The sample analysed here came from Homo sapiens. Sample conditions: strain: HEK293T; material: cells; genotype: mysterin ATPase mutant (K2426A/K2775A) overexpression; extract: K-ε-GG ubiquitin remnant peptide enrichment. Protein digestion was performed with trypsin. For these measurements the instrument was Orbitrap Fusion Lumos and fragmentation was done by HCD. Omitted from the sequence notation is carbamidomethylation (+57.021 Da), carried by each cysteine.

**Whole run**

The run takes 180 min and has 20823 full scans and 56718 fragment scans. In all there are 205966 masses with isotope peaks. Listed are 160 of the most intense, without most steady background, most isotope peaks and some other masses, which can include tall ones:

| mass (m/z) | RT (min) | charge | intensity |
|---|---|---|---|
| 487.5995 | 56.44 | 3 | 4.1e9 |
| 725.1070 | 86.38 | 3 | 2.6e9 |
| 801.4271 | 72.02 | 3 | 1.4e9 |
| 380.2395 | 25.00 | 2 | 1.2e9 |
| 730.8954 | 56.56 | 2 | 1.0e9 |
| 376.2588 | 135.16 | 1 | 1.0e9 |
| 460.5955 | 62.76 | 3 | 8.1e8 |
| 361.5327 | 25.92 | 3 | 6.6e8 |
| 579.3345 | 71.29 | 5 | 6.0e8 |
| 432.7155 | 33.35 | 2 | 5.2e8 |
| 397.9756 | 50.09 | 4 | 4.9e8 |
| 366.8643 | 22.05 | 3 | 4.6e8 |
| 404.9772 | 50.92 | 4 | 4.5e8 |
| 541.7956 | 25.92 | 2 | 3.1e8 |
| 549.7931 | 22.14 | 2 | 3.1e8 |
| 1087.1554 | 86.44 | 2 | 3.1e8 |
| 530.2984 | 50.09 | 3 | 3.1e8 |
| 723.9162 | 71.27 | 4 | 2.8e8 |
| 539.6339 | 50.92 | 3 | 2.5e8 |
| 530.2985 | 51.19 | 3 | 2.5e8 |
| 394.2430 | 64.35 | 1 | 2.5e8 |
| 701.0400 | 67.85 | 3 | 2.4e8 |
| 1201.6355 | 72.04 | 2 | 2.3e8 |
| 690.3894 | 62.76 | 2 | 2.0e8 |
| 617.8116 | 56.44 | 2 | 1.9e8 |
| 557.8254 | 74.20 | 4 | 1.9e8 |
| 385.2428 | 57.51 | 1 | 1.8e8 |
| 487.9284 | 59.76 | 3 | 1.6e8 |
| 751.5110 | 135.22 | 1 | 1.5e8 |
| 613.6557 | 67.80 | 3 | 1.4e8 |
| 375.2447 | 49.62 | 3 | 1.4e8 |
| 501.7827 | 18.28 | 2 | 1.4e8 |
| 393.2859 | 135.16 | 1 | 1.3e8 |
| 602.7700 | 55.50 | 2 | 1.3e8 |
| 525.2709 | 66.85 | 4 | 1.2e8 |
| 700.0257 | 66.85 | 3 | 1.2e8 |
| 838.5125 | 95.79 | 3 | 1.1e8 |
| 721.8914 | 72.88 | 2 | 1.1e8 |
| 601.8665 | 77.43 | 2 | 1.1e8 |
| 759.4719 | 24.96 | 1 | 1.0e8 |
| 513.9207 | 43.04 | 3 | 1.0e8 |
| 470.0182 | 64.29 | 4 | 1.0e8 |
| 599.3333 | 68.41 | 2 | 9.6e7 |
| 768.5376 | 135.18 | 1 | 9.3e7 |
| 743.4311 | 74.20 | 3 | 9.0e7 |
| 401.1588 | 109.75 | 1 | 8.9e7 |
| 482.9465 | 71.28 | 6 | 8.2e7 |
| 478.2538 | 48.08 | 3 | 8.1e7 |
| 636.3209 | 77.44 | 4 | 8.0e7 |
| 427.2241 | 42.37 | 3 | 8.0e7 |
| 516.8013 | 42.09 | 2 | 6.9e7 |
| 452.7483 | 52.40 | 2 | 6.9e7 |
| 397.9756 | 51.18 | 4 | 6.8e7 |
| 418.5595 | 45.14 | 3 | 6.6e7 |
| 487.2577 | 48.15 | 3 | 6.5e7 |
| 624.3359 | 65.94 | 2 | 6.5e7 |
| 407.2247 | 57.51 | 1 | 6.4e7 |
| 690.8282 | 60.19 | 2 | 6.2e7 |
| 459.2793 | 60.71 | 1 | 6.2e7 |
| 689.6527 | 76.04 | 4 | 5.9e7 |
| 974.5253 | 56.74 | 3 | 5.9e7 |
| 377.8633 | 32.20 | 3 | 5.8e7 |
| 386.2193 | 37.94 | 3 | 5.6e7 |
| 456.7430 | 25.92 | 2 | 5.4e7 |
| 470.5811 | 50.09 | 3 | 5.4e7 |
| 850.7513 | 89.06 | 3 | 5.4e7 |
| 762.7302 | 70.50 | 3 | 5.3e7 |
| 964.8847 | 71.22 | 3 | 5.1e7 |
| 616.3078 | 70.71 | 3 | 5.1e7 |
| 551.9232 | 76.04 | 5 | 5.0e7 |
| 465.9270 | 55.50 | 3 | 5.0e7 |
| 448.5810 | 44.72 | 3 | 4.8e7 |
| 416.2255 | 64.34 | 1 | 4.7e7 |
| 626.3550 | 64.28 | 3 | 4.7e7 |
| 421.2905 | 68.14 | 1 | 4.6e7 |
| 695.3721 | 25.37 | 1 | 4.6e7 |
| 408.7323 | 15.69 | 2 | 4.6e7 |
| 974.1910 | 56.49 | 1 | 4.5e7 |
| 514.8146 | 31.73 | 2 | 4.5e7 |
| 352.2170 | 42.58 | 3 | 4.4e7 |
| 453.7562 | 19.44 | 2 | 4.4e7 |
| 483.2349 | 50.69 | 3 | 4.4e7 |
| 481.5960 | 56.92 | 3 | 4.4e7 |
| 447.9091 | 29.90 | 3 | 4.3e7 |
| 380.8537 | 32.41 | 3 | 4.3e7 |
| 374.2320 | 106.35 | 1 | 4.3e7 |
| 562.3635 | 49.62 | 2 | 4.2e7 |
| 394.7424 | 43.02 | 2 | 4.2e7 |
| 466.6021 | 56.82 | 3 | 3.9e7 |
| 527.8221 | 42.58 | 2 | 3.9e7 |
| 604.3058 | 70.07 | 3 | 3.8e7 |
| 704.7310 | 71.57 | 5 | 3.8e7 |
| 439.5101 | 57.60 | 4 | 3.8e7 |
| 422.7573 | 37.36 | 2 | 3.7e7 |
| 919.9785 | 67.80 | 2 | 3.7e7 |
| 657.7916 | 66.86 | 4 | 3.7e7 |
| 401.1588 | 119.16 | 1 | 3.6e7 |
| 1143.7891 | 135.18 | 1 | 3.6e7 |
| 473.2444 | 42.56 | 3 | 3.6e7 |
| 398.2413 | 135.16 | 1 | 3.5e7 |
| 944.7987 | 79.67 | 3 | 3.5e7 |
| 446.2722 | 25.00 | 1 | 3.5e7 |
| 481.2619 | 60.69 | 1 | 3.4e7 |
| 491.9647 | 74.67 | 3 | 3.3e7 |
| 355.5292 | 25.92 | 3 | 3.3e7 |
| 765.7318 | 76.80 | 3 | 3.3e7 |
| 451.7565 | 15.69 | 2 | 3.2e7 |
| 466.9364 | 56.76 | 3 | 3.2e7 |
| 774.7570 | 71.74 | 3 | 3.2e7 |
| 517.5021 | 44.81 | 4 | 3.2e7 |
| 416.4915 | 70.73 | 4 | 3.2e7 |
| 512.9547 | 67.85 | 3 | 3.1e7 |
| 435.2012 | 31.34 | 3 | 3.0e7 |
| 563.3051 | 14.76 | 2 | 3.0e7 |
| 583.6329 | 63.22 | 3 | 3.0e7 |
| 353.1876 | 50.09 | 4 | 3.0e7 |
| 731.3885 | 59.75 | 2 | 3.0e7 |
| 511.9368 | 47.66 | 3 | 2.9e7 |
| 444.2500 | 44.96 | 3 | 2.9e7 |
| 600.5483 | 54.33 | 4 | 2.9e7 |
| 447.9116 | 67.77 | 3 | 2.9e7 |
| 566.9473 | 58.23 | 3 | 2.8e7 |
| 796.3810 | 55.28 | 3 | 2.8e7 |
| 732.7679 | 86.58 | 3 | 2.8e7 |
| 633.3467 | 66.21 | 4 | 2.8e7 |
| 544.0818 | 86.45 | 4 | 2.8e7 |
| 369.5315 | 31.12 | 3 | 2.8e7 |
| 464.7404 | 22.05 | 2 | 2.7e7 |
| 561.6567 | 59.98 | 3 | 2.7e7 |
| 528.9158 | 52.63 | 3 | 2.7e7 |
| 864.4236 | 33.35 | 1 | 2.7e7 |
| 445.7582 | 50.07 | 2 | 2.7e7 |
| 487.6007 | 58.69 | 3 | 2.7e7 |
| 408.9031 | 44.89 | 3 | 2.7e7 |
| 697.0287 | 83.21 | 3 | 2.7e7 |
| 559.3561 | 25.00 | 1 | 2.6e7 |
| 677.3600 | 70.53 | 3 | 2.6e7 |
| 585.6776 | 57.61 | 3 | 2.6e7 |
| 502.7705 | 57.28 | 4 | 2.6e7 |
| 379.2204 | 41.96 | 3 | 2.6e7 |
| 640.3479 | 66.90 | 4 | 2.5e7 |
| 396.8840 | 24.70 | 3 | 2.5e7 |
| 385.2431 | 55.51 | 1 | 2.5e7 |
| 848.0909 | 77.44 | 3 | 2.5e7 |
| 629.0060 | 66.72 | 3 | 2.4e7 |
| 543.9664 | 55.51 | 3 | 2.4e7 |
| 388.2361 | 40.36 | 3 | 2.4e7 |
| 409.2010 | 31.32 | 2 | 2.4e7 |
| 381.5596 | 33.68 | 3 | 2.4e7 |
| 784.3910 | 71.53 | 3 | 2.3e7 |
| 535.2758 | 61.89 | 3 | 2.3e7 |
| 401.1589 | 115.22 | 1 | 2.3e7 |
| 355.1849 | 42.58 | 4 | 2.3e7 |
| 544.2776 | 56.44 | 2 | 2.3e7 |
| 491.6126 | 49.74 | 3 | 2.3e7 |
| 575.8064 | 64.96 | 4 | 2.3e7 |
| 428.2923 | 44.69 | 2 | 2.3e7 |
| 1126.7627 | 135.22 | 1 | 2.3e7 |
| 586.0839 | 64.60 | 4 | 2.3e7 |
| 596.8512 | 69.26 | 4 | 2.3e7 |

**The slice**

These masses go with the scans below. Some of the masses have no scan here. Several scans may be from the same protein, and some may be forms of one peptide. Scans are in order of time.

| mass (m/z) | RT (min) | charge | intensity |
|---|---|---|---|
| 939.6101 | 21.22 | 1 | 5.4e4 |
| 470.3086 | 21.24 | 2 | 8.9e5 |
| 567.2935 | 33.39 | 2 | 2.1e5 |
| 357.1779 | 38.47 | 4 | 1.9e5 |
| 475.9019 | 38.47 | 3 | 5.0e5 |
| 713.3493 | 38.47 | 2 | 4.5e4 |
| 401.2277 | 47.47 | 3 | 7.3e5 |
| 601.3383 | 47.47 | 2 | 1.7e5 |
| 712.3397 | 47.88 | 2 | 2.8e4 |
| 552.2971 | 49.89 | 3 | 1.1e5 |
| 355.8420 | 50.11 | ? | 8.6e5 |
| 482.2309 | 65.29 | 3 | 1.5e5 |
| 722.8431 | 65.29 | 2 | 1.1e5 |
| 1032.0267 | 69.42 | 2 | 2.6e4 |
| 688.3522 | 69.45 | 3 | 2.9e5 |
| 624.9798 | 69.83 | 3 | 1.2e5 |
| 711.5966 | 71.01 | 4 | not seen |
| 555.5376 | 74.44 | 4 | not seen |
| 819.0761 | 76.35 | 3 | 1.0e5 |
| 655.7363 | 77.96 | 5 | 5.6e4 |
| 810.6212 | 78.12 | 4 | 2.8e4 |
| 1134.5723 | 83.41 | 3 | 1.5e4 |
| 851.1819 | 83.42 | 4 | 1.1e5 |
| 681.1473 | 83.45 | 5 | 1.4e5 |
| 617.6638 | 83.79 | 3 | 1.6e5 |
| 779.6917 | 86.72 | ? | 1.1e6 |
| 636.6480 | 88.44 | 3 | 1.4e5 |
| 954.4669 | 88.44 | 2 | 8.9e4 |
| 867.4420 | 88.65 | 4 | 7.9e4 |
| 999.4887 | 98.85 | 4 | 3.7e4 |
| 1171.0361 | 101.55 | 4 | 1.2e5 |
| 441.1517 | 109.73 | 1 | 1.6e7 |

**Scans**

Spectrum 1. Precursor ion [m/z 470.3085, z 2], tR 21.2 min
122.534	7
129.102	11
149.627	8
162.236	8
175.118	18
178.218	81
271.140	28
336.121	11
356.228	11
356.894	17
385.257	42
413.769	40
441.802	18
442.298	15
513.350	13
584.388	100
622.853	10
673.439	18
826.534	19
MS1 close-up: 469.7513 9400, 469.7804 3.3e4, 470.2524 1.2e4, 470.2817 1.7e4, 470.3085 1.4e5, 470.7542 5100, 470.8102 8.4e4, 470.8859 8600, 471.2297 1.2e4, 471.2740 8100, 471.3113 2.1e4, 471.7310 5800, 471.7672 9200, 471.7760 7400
Best hit: LK(gg)AKPIR
Estimated probability: 95%
Protein: Elongator complex protein 3 (ELP3, Q9H9T3)
Peak annotations:
ion	m/z
y1	175.118
b2	356.228
y3	385.257
y6²⁺	413.769
y4	513.350
y5	584.388
y6	826.534

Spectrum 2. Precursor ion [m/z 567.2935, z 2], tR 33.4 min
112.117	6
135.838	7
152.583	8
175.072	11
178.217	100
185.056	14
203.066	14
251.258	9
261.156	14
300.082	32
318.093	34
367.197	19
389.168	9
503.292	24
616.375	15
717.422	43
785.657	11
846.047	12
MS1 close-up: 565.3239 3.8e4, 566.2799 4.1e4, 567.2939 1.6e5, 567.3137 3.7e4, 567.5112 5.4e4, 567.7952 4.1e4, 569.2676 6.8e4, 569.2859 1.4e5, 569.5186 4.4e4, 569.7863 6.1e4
Best hit: DSDVTLK(gg)NK
Estimated probability: 85%
Runners-up: DSDVTLKNK(gg) (confidence 15%)
Protein: Histone-lysine N-methyltransferase EHMT1 (EHMT1, Q9H9B1)
Peak annotations (best match):
ion	m/z
a2	175.072
b2-H2O	185.056
b2	203.066
y2	261.156
b3-H2O	300.082
b3	318.093
y3	503.292
y4	616.375
y5	717.422

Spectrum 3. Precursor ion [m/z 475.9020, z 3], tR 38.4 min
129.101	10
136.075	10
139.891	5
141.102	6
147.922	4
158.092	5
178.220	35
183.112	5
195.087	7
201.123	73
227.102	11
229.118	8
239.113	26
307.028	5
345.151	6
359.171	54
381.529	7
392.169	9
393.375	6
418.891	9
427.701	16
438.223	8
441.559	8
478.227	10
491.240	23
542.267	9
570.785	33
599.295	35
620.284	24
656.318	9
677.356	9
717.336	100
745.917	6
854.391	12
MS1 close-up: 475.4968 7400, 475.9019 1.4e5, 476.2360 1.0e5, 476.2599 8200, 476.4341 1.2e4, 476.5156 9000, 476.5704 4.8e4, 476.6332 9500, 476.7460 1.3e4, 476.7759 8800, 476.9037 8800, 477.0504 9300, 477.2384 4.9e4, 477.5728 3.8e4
Best hit: DLK(gg)THPEVCGR
Estimated probability: 99%
Protein: TRAF-type zinc finger domain-containing protein 1 (TRAFD1, O14545)
Peak annotations:
ion	m/z
y1-NH3	158.092
a2	201.123
PE internal	227.102
b2	229.118
TH internal	239.113
y6²⁺	359.171
y3	392.169
y7²⁺	427.701
y8²⁺	478.227
y4	491.240
y9²⁺	599.295
y5	620.284
y6	717.336
y7	854.391

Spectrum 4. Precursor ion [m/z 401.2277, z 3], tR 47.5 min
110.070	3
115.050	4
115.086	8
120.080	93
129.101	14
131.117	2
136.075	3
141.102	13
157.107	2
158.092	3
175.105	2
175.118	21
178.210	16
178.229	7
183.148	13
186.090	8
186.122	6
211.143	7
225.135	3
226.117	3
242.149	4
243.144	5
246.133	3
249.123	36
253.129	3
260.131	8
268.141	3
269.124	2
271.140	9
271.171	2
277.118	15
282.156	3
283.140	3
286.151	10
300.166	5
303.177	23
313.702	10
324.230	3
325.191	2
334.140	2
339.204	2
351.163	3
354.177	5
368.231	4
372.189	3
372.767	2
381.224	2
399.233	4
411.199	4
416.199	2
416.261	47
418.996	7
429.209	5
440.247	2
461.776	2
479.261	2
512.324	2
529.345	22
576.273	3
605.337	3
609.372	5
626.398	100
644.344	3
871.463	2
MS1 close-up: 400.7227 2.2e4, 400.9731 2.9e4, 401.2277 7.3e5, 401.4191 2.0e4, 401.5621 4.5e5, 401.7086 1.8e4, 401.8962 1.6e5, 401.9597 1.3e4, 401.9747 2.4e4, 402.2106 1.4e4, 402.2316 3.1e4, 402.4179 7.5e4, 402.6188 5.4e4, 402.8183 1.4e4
Best hit: FEGK(gg)PLLQR
Estimated probability: 99%
Protein: BolA-like protein 2 (BOLA2, Q9H3K6)
Peak annotations:
ion	m/z
immonium F	120.080
y1-H2O	157.107
y1-NH3	158.092
y1	175.118
PL-CO internal	183.148
PL internal	211.143
LQ internal	242.149
a2	249.123
b2	277.118
y2-NH3	286.151
GK(gg) internal	300.166
y2	303.177
y5²⁺	313.702
PLL internal	324.230
b3	334.140
y3-NH3	399.233
EGK(gg)-H2O internal	411.199
y3	416.261
EGK(gg) internal	429.209
y4	529.345
b4	576.273
y5-NH3	609.372
y5	626.398

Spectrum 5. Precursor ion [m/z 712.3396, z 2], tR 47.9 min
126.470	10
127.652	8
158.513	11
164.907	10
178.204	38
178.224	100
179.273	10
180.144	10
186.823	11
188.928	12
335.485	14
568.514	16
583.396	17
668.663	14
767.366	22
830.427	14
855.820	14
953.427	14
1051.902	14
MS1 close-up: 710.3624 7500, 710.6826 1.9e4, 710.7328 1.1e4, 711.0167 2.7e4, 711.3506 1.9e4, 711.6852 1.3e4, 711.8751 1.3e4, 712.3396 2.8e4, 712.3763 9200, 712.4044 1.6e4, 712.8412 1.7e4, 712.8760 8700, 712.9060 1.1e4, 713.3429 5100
Best hit: unassigned

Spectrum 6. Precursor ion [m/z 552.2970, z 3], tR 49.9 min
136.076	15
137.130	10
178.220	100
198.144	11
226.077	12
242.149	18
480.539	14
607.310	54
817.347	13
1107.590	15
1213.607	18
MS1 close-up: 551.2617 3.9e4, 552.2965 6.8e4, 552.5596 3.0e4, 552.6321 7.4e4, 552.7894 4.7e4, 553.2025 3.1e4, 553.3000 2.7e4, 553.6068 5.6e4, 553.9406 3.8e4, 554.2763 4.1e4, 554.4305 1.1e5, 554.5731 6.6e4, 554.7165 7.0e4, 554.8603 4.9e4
Best hit: QILSK(gg)IPDEINDR
Estimated probability: 60%
Protein: Programmed cell death protein 10 (PDCD10, Q9BUL8), if the peptide is right
Peak annotations:
ion	m/z
b2	242.149
y9²⁺	607.310
y9	1213.607

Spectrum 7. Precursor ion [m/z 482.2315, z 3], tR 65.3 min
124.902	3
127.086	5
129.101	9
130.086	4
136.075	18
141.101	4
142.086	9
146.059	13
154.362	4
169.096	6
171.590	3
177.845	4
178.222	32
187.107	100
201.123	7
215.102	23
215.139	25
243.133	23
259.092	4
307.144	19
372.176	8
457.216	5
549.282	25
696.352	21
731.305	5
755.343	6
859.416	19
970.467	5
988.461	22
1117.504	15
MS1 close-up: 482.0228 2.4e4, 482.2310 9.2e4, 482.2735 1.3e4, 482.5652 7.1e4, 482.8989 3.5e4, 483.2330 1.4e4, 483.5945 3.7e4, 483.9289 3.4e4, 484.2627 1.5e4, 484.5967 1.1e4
Best hit: DVIEEYFK(gg)CK
Estimated probability: 99%
Protein: Small ribosomal subunit protein eS12 (RPS12, P25398)
Peak annotations:
ion	m/z
y1-H2O	129.101
y1-NH3	130.086
immonium Y	136.075
a2	187.107
b2	215.102
IE-CO internal	215.139
IE internal	243.133
EE internal	259.092
y2	307.144
IEE internal	372.176
y3	549.282
y4	696.352
y5	859.416
y6	988.461
y7	1117.504

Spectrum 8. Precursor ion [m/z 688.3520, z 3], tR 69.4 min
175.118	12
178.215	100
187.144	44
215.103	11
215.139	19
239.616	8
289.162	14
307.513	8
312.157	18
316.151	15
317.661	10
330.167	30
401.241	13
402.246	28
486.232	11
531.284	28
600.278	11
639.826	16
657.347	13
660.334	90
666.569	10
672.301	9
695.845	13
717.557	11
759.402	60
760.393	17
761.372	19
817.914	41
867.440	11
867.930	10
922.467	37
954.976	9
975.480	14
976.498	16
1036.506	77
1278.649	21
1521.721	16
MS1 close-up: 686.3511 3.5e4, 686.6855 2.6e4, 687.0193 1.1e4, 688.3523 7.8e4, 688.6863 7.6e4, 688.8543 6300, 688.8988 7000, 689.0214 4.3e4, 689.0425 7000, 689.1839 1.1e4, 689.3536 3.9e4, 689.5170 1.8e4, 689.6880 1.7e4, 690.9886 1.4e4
Best hit: ITDVLDQK(gg)NYVEELNR
Estimated probability: 99%
Protein: RUN and FYVE domain-containing protein 1 (RUFY1, Q96T51)
Peak annotations:
ion	m/z
y1	175.118
a2	187.144
DV internal	215.103
b2	215.139
y2	289.162
b3-H2O	312.157
TDV internal	316.151
b3	330.167
y3	402.246
DQK(gg) internal	486.232
y4	531.284
DQK(gg)N internal	600.278
y9²⁺	639.826
b6	657.347
y5	660.334
y6	759.402
y11²⁺	761.372
y12²⁺	817.914
y13²⁺	867.440
y7	922.467
y15²⁺	975.480
y8	1036.506
y9	1278.649
y11	1521.721

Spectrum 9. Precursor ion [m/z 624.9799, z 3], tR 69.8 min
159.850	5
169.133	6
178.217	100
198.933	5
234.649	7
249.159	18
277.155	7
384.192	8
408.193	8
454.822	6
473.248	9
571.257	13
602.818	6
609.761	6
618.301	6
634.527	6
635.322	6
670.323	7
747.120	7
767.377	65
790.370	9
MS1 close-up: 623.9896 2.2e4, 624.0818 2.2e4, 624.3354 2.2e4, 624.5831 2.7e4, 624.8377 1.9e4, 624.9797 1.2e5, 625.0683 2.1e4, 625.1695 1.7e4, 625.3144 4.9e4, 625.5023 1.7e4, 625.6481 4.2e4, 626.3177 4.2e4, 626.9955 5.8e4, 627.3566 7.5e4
Best hit: YLEEVMK(gg)VPVYCTK
Estimated probability: 90%
Protein: Phosphoacetylglucosamine mutase (PGM3, O95394)
Peak annotations:
ion	m/z
a2	249.159
b2	277.155
y6²⁺	384.192
y3	408.193
y4	571.257
y5	670.323
y6	767.377

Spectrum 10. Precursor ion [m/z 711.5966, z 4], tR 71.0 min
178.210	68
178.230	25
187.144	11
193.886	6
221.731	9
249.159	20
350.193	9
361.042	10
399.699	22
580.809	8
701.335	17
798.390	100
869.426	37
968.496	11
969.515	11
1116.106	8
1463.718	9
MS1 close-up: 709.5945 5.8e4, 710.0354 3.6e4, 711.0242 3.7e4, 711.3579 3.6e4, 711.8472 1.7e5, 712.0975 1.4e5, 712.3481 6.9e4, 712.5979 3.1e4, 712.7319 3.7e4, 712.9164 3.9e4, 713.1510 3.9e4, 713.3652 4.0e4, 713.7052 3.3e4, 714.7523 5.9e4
Best hit: YLAK(gg)NSATLFSASDYEVAPPEYHR
Estimated probability: 60%
Protein: Mortality factor 4-like protein 1 (MORF4L1, Q9UBU8), if the peptide is right
Peak annotations:
ion	m/z
a2	249.159
y6²⁺	399.699
y5	701.335
y6	798.390
y7	869.426
y8	968.496

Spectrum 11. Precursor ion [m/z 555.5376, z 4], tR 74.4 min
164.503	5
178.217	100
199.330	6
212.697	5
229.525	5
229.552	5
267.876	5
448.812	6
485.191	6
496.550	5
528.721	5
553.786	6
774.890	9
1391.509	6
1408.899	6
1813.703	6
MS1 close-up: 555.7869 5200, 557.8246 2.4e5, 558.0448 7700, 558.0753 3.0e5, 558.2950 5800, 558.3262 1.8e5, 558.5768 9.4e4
Best hit: LVNACLAEELPHIHAFEQK
Estimated probability: 60%
Protein: BolA-like protein 2 (BOLA2, Q9H3K6), if the peptide is right
Peak annotations:
ion	m/z
y9²⁺	553.786
y13²⁺	774.890

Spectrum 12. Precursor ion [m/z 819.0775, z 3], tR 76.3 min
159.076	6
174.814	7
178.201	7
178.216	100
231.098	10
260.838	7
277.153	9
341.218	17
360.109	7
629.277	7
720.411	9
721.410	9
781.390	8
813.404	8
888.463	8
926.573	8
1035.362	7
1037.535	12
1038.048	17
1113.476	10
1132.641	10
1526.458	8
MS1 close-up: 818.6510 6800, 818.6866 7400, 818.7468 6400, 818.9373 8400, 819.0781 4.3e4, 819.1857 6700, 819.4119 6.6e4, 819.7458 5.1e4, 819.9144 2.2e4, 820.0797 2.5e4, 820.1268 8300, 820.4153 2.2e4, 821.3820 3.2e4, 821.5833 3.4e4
Best hit: ASDAFHFFQSGQAK(gg)VQQGFLK
Estimated probability: 60%
Protein: Clustered mitochondria protein homolog (CLUH, O75153), if the peptide is right
Peak annotations:
ion	m/z
b2	159.076
b6	629.277
y6	720.411
precursor-NH3³⁺	813.404
y9	1132.641

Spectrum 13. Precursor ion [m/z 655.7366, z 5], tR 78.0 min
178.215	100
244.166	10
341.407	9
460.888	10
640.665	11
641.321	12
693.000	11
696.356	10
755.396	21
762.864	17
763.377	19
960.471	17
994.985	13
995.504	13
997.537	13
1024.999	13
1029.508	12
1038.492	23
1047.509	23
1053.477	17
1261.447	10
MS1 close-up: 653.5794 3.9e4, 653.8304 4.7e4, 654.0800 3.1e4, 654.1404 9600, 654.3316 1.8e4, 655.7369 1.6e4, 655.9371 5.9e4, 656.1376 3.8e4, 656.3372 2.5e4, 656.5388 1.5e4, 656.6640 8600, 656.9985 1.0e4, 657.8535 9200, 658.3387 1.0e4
Best hit: PEEMDKPLISLHLVDSDSSLAK(gg)VPDEAPK
Estimated probability: 60%
Protein: Metalloreductase STEAP3 (STEAP3, Q658P3), if the peptide is right
Peak annotations:
ion	m/z
y2	244.166
b17³⁺	640.665
y7	755.396
b17²⁺	960.471
b18-H2O²⁺	994.985
y8	997.537
b19-H2O²⁺	1038.492
b19²⁺	1047.509

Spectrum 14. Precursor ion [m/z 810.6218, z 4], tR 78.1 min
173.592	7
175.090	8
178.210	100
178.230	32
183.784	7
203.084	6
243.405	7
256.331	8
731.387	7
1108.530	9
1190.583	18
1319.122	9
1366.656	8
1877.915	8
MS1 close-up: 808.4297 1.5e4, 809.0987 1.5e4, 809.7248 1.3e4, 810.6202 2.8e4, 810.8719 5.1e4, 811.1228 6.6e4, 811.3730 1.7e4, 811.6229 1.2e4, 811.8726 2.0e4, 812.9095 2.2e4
Best hit: MAADDVEEYMIERPEPEFQDLNEK(gg)AR
Estimated probability: 60%
Protein: Programmed cell death protein 10 (PDCD10, Q9BUL8), if the peptide is right
Peak annotations:
ion	m/z
a2	175.090
b2	203.084
y5	731.387
y17²⁺	1108.530
y20²⁺	1319.122

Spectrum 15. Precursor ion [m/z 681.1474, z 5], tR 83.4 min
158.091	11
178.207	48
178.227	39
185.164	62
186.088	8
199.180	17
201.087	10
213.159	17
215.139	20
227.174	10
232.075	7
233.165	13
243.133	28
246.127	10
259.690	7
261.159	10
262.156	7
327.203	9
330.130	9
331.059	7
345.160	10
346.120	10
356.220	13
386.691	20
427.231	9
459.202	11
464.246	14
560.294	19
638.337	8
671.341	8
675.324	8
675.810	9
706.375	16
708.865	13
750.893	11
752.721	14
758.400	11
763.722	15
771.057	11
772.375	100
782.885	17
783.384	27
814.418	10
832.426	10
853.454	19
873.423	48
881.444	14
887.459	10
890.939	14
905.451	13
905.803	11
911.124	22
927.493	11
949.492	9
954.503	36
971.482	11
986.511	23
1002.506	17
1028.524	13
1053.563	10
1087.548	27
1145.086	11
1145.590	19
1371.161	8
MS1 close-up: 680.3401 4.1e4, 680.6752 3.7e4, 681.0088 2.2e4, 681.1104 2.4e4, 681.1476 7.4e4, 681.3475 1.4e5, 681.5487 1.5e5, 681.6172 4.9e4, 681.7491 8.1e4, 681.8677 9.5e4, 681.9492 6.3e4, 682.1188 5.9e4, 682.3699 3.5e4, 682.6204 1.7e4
Best hit: LVNACLAEELPHIHAFEQK(gg)TLTPDQWAR
Estimated probability: 90%
Protein: BolA-like protein 2 (BOLA2, Q9H3K6)
Peak annotations:
ion	m/z
y1-NH3	158.091
a2	185.164
b2	213.159
b3	327.203
AEE internal	330.130
ACL internal	345.160
NAC internal	346.120
y6²⁺	386.691
NACL internal	459.202
y4	560.294
y5	675.324
y18³⁺	763.722
y6	772.375
y7	873.423
y22³⁺	911.124
y15²⁺	971.482
y8	986.511
y9	1087.548
y18²⁺	1145.086
y18²⁺+i	1145.590

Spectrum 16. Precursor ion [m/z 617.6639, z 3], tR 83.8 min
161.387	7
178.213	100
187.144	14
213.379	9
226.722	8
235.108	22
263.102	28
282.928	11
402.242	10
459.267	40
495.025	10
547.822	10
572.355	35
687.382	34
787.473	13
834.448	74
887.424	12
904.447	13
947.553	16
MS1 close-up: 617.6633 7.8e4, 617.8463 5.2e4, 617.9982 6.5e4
Best hit: QGK(gg)FEVTIFDLGGGIR
Estimated probability: 90%
Protein: ADP-ribosylation factor-like protein 13B (ARL13B, Q3SXY8)
Peak annotations:
ion	m/z
FD-CO internal	235.108
FD internal	263.102
y4	402.242
y5	459.267
y6	572.355
y7	687.382
y8	834.448
b7-NH3	887.424
b7	904.447

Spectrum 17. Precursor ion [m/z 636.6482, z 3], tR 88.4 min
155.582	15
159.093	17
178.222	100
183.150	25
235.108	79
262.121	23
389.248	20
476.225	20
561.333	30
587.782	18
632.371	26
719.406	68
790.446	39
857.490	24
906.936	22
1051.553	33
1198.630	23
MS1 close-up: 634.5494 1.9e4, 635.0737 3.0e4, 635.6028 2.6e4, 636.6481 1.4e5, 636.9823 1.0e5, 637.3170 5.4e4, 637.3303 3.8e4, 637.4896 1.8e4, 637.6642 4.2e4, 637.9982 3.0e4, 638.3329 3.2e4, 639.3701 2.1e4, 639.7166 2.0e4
Best hit: DFGNYLFNFASAATK(gg)K
Estimated probability: 85%
Protein: Synapse-associated protein 1 (SYAP1, Q96A49)
Peak annotations:
ion	m/z
a2	235.108
FN internal	262.121
y2	389.248
y4	561.333
y5	632.371
y6	719.406
y7	790.446
y9	1051.553
y10	1198.630

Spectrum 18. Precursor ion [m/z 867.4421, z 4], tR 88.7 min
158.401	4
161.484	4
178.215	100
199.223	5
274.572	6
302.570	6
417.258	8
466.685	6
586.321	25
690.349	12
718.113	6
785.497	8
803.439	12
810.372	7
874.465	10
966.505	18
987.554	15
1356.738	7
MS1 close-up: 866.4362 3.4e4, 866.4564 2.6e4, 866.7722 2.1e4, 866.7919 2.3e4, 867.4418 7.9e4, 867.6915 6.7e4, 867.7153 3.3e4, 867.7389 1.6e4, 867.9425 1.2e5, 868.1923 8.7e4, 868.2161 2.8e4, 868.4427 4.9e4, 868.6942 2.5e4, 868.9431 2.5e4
Best hit: KSEAAVPPWVDTNDEETIQQQILALSADK(gg)R
Estimated probability: 90%
Protein: Synapse-associated protein 1 (SYAP1, Q96A49)
Peak annotations:
ion	m/z
y2	417.258
b6	586.321
y5	690.349
y6	803.439
y7	874.465
b9	966.505
y8	987.554
y11	1356.738

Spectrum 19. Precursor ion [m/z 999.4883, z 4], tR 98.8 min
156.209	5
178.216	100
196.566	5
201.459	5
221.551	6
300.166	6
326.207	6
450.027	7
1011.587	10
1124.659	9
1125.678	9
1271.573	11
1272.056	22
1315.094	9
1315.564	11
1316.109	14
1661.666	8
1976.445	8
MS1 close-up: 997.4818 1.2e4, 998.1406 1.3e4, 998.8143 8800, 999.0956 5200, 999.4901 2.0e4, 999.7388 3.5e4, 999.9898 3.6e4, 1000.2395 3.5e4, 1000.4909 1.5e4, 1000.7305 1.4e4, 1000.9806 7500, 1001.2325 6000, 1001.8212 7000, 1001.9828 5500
Best hit: LK(gg)NLLTDVLLESPVDGWQVVEAQGEDNMETEHGSK
Estimated probability: 60%
Protein: Condensin-2 complex subunit G2 (NCAPG2, Q86XI2), if the peptide is right
Peak annotations:
ion	m/z
b8	1011.587
b9	1124.659
y23²⁺	1271.573
y24²⁺	1315.094
y15	1661.666

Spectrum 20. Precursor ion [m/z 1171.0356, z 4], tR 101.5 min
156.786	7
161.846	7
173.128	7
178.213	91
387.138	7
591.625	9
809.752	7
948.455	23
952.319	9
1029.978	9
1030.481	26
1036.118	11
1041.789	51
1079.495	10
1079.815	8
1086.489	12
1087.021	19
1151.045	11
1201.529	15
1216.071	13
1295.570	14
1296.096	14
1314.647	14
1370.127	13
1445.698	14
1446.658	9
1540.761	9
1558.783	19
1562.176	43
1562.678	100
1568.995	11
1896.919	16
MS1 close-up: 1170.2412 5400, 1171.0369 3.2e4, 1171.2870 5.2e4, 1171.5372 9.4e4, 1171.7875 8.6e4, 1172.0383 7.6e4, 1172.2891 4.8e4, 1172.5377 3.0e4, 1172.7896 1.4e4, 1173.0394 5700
Best hit: SLSDIK(gg)GAADEIMLPCEFCEELYPEELLIDHQTSCNPSR
Estimated probability: 60%
Protein: TRAF-type zinc finger domain-containing protein 1 (TRAFD1, O14545), if the peptide is right
Peak annotations:
ion	m/z
a2	173.128
y16²⁺	948.455
y17²⁺	1029.978
y25³⁺	1041.789
y26³⁺	1079.495
y9	1086.489
y19²⁺	1151.045
y21²⁺	1295.570
b12	1314.647
b13	1445.698
y13	1540.761
b14	1558.783
y25²⁺	1562.176
b26-NH3²⁺	1562.678

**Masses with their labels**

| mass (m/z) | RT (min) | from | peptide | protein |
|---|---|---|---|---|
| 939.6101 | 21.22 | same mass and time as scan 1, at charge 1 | LK(gg)AKPIR | ELP3 |
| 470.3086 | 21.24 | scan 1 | LK(gg)AKPIR | ELP3 |
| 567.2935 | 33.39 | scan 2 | DSDVTLK(gg)NK (site uncertain) | EHMT1 |
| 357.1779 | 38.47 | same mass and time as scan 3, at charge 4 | DLK(gg)THPEVCGR | TRAFD1 |
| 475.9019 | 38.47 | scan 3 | DLK(gg)THPEVCGR | TRAFD1 |
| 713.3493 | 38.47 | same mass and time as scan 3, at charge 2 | DLK(gg)THPEVCGR | TRAFD1 |
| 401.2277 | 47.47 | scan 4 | FEGK(gg)PLLQR | BOLA2 |
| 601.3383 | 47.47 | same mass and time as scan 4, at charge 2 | FEGK(gg)PLLQR | BOLA2 |
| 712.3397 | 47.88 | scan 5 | unknown | - |
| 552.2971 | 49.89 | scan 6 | QILSK(gg)IPDEINDR (uncertain) | PDCD10, if the peptide is right |
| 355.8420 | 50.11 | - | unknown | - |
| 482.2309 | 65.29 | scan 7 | DVIEEYFK(gg)CK | RPS12 |
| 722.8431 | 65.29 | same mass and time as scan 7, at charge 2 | DVIEEYFK(gg)CK | RPS12 |
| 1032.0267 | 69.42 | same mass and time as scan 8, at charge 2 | ITDVLDQK(gg)NYVEELNR | RUFY1 |
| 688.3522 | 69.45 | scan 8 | ITDVLDQK(gg)NYVEELNR | RUFY1 |
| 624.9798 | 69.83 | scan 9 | YLEEVMK(gg)VPVYCTK | PGM3 |
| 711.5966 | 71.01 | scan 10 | YLAK(gg)NSATLFSASDYEVAPPEYHR (uncertain) | MORF4L1, if the peptide is right |
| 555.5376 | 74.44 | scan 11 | LVNACLAEELPHIHAFEQK (uncertain) | BOLA2, if the peptide is right |
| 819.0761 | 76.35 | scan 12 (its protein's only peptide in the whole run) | ASDAFHFFQSGQAK(gg)VQQGFLK (uncertain) | CLUH, if the peptide is right (rests on one peptide) |
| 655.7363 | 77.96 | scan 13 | PEEMDKPLISLHLVDSDSSLAK(gg)VPDEAPK (uncertain) | STEAP3, if the peptide is right |
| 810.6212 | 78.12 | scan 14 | MAADDVEEYMIERPEPEFQDLNEK(gg)AR (uncertain) | PDCD10, if the peptide is right |
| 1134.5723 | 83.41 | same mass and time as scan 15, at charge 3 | LVNACLAEELPHIHAFEQK(gg)TLTPDQWAR | BOLA2 |
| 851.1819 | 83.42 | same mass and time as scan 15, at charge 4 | LVNACLAEELPHIHAFEQK(gg)TLTPDQWAR | BOLA2 |
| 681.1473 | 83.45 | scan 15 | LVNACLAEELPHIHAFEQK(gg)TLTPDQWAR | BOLA2 |
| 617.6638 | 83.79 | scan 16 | QGK(gg)FEVTIFDLGGGIR | ARL13B |
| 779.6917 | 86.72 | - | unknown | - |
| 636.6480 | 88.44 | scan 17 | DFGNYLFNFASAATK(gg)K | SYAP1 |
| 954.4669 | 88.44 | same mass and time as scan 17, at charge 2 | DFGNYLFNFASAATK(gg)K | SYAP1 |
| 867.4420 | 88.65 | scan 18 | KSEAAVPPWVDTNDEETIQQQILALSADK(gg)R | SYAP1 |
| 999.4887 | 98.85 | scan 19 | LK(gg)NLLTDVLLESPVDGWQVVEAQGEDNMETEHGSK (uncertain) | NCAPG2, if the peptide is right |
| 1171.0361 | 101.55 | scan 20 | SLSDIK(gg)GAADEIMLPCEFCEELYPEELLIDHQTSCNPSR (uncertain) | TRAFD1, if the peptide is right |
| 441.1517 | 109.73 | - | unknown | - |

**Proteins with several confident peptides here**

- Scans 4 and 15: 2 peptides of BolA-like protein 2 (BOLA2, Q9H3K6). These scans cover residues 44-52 and 55-82 of its 86 residues. Scan 11 may belong here too.
- Scans 17 and 18: 2 peptides of Synapse-associated protein 1 (SYAP1, Q96A49). These scans cover residues 56-71 and 119-148 of its 352 residues.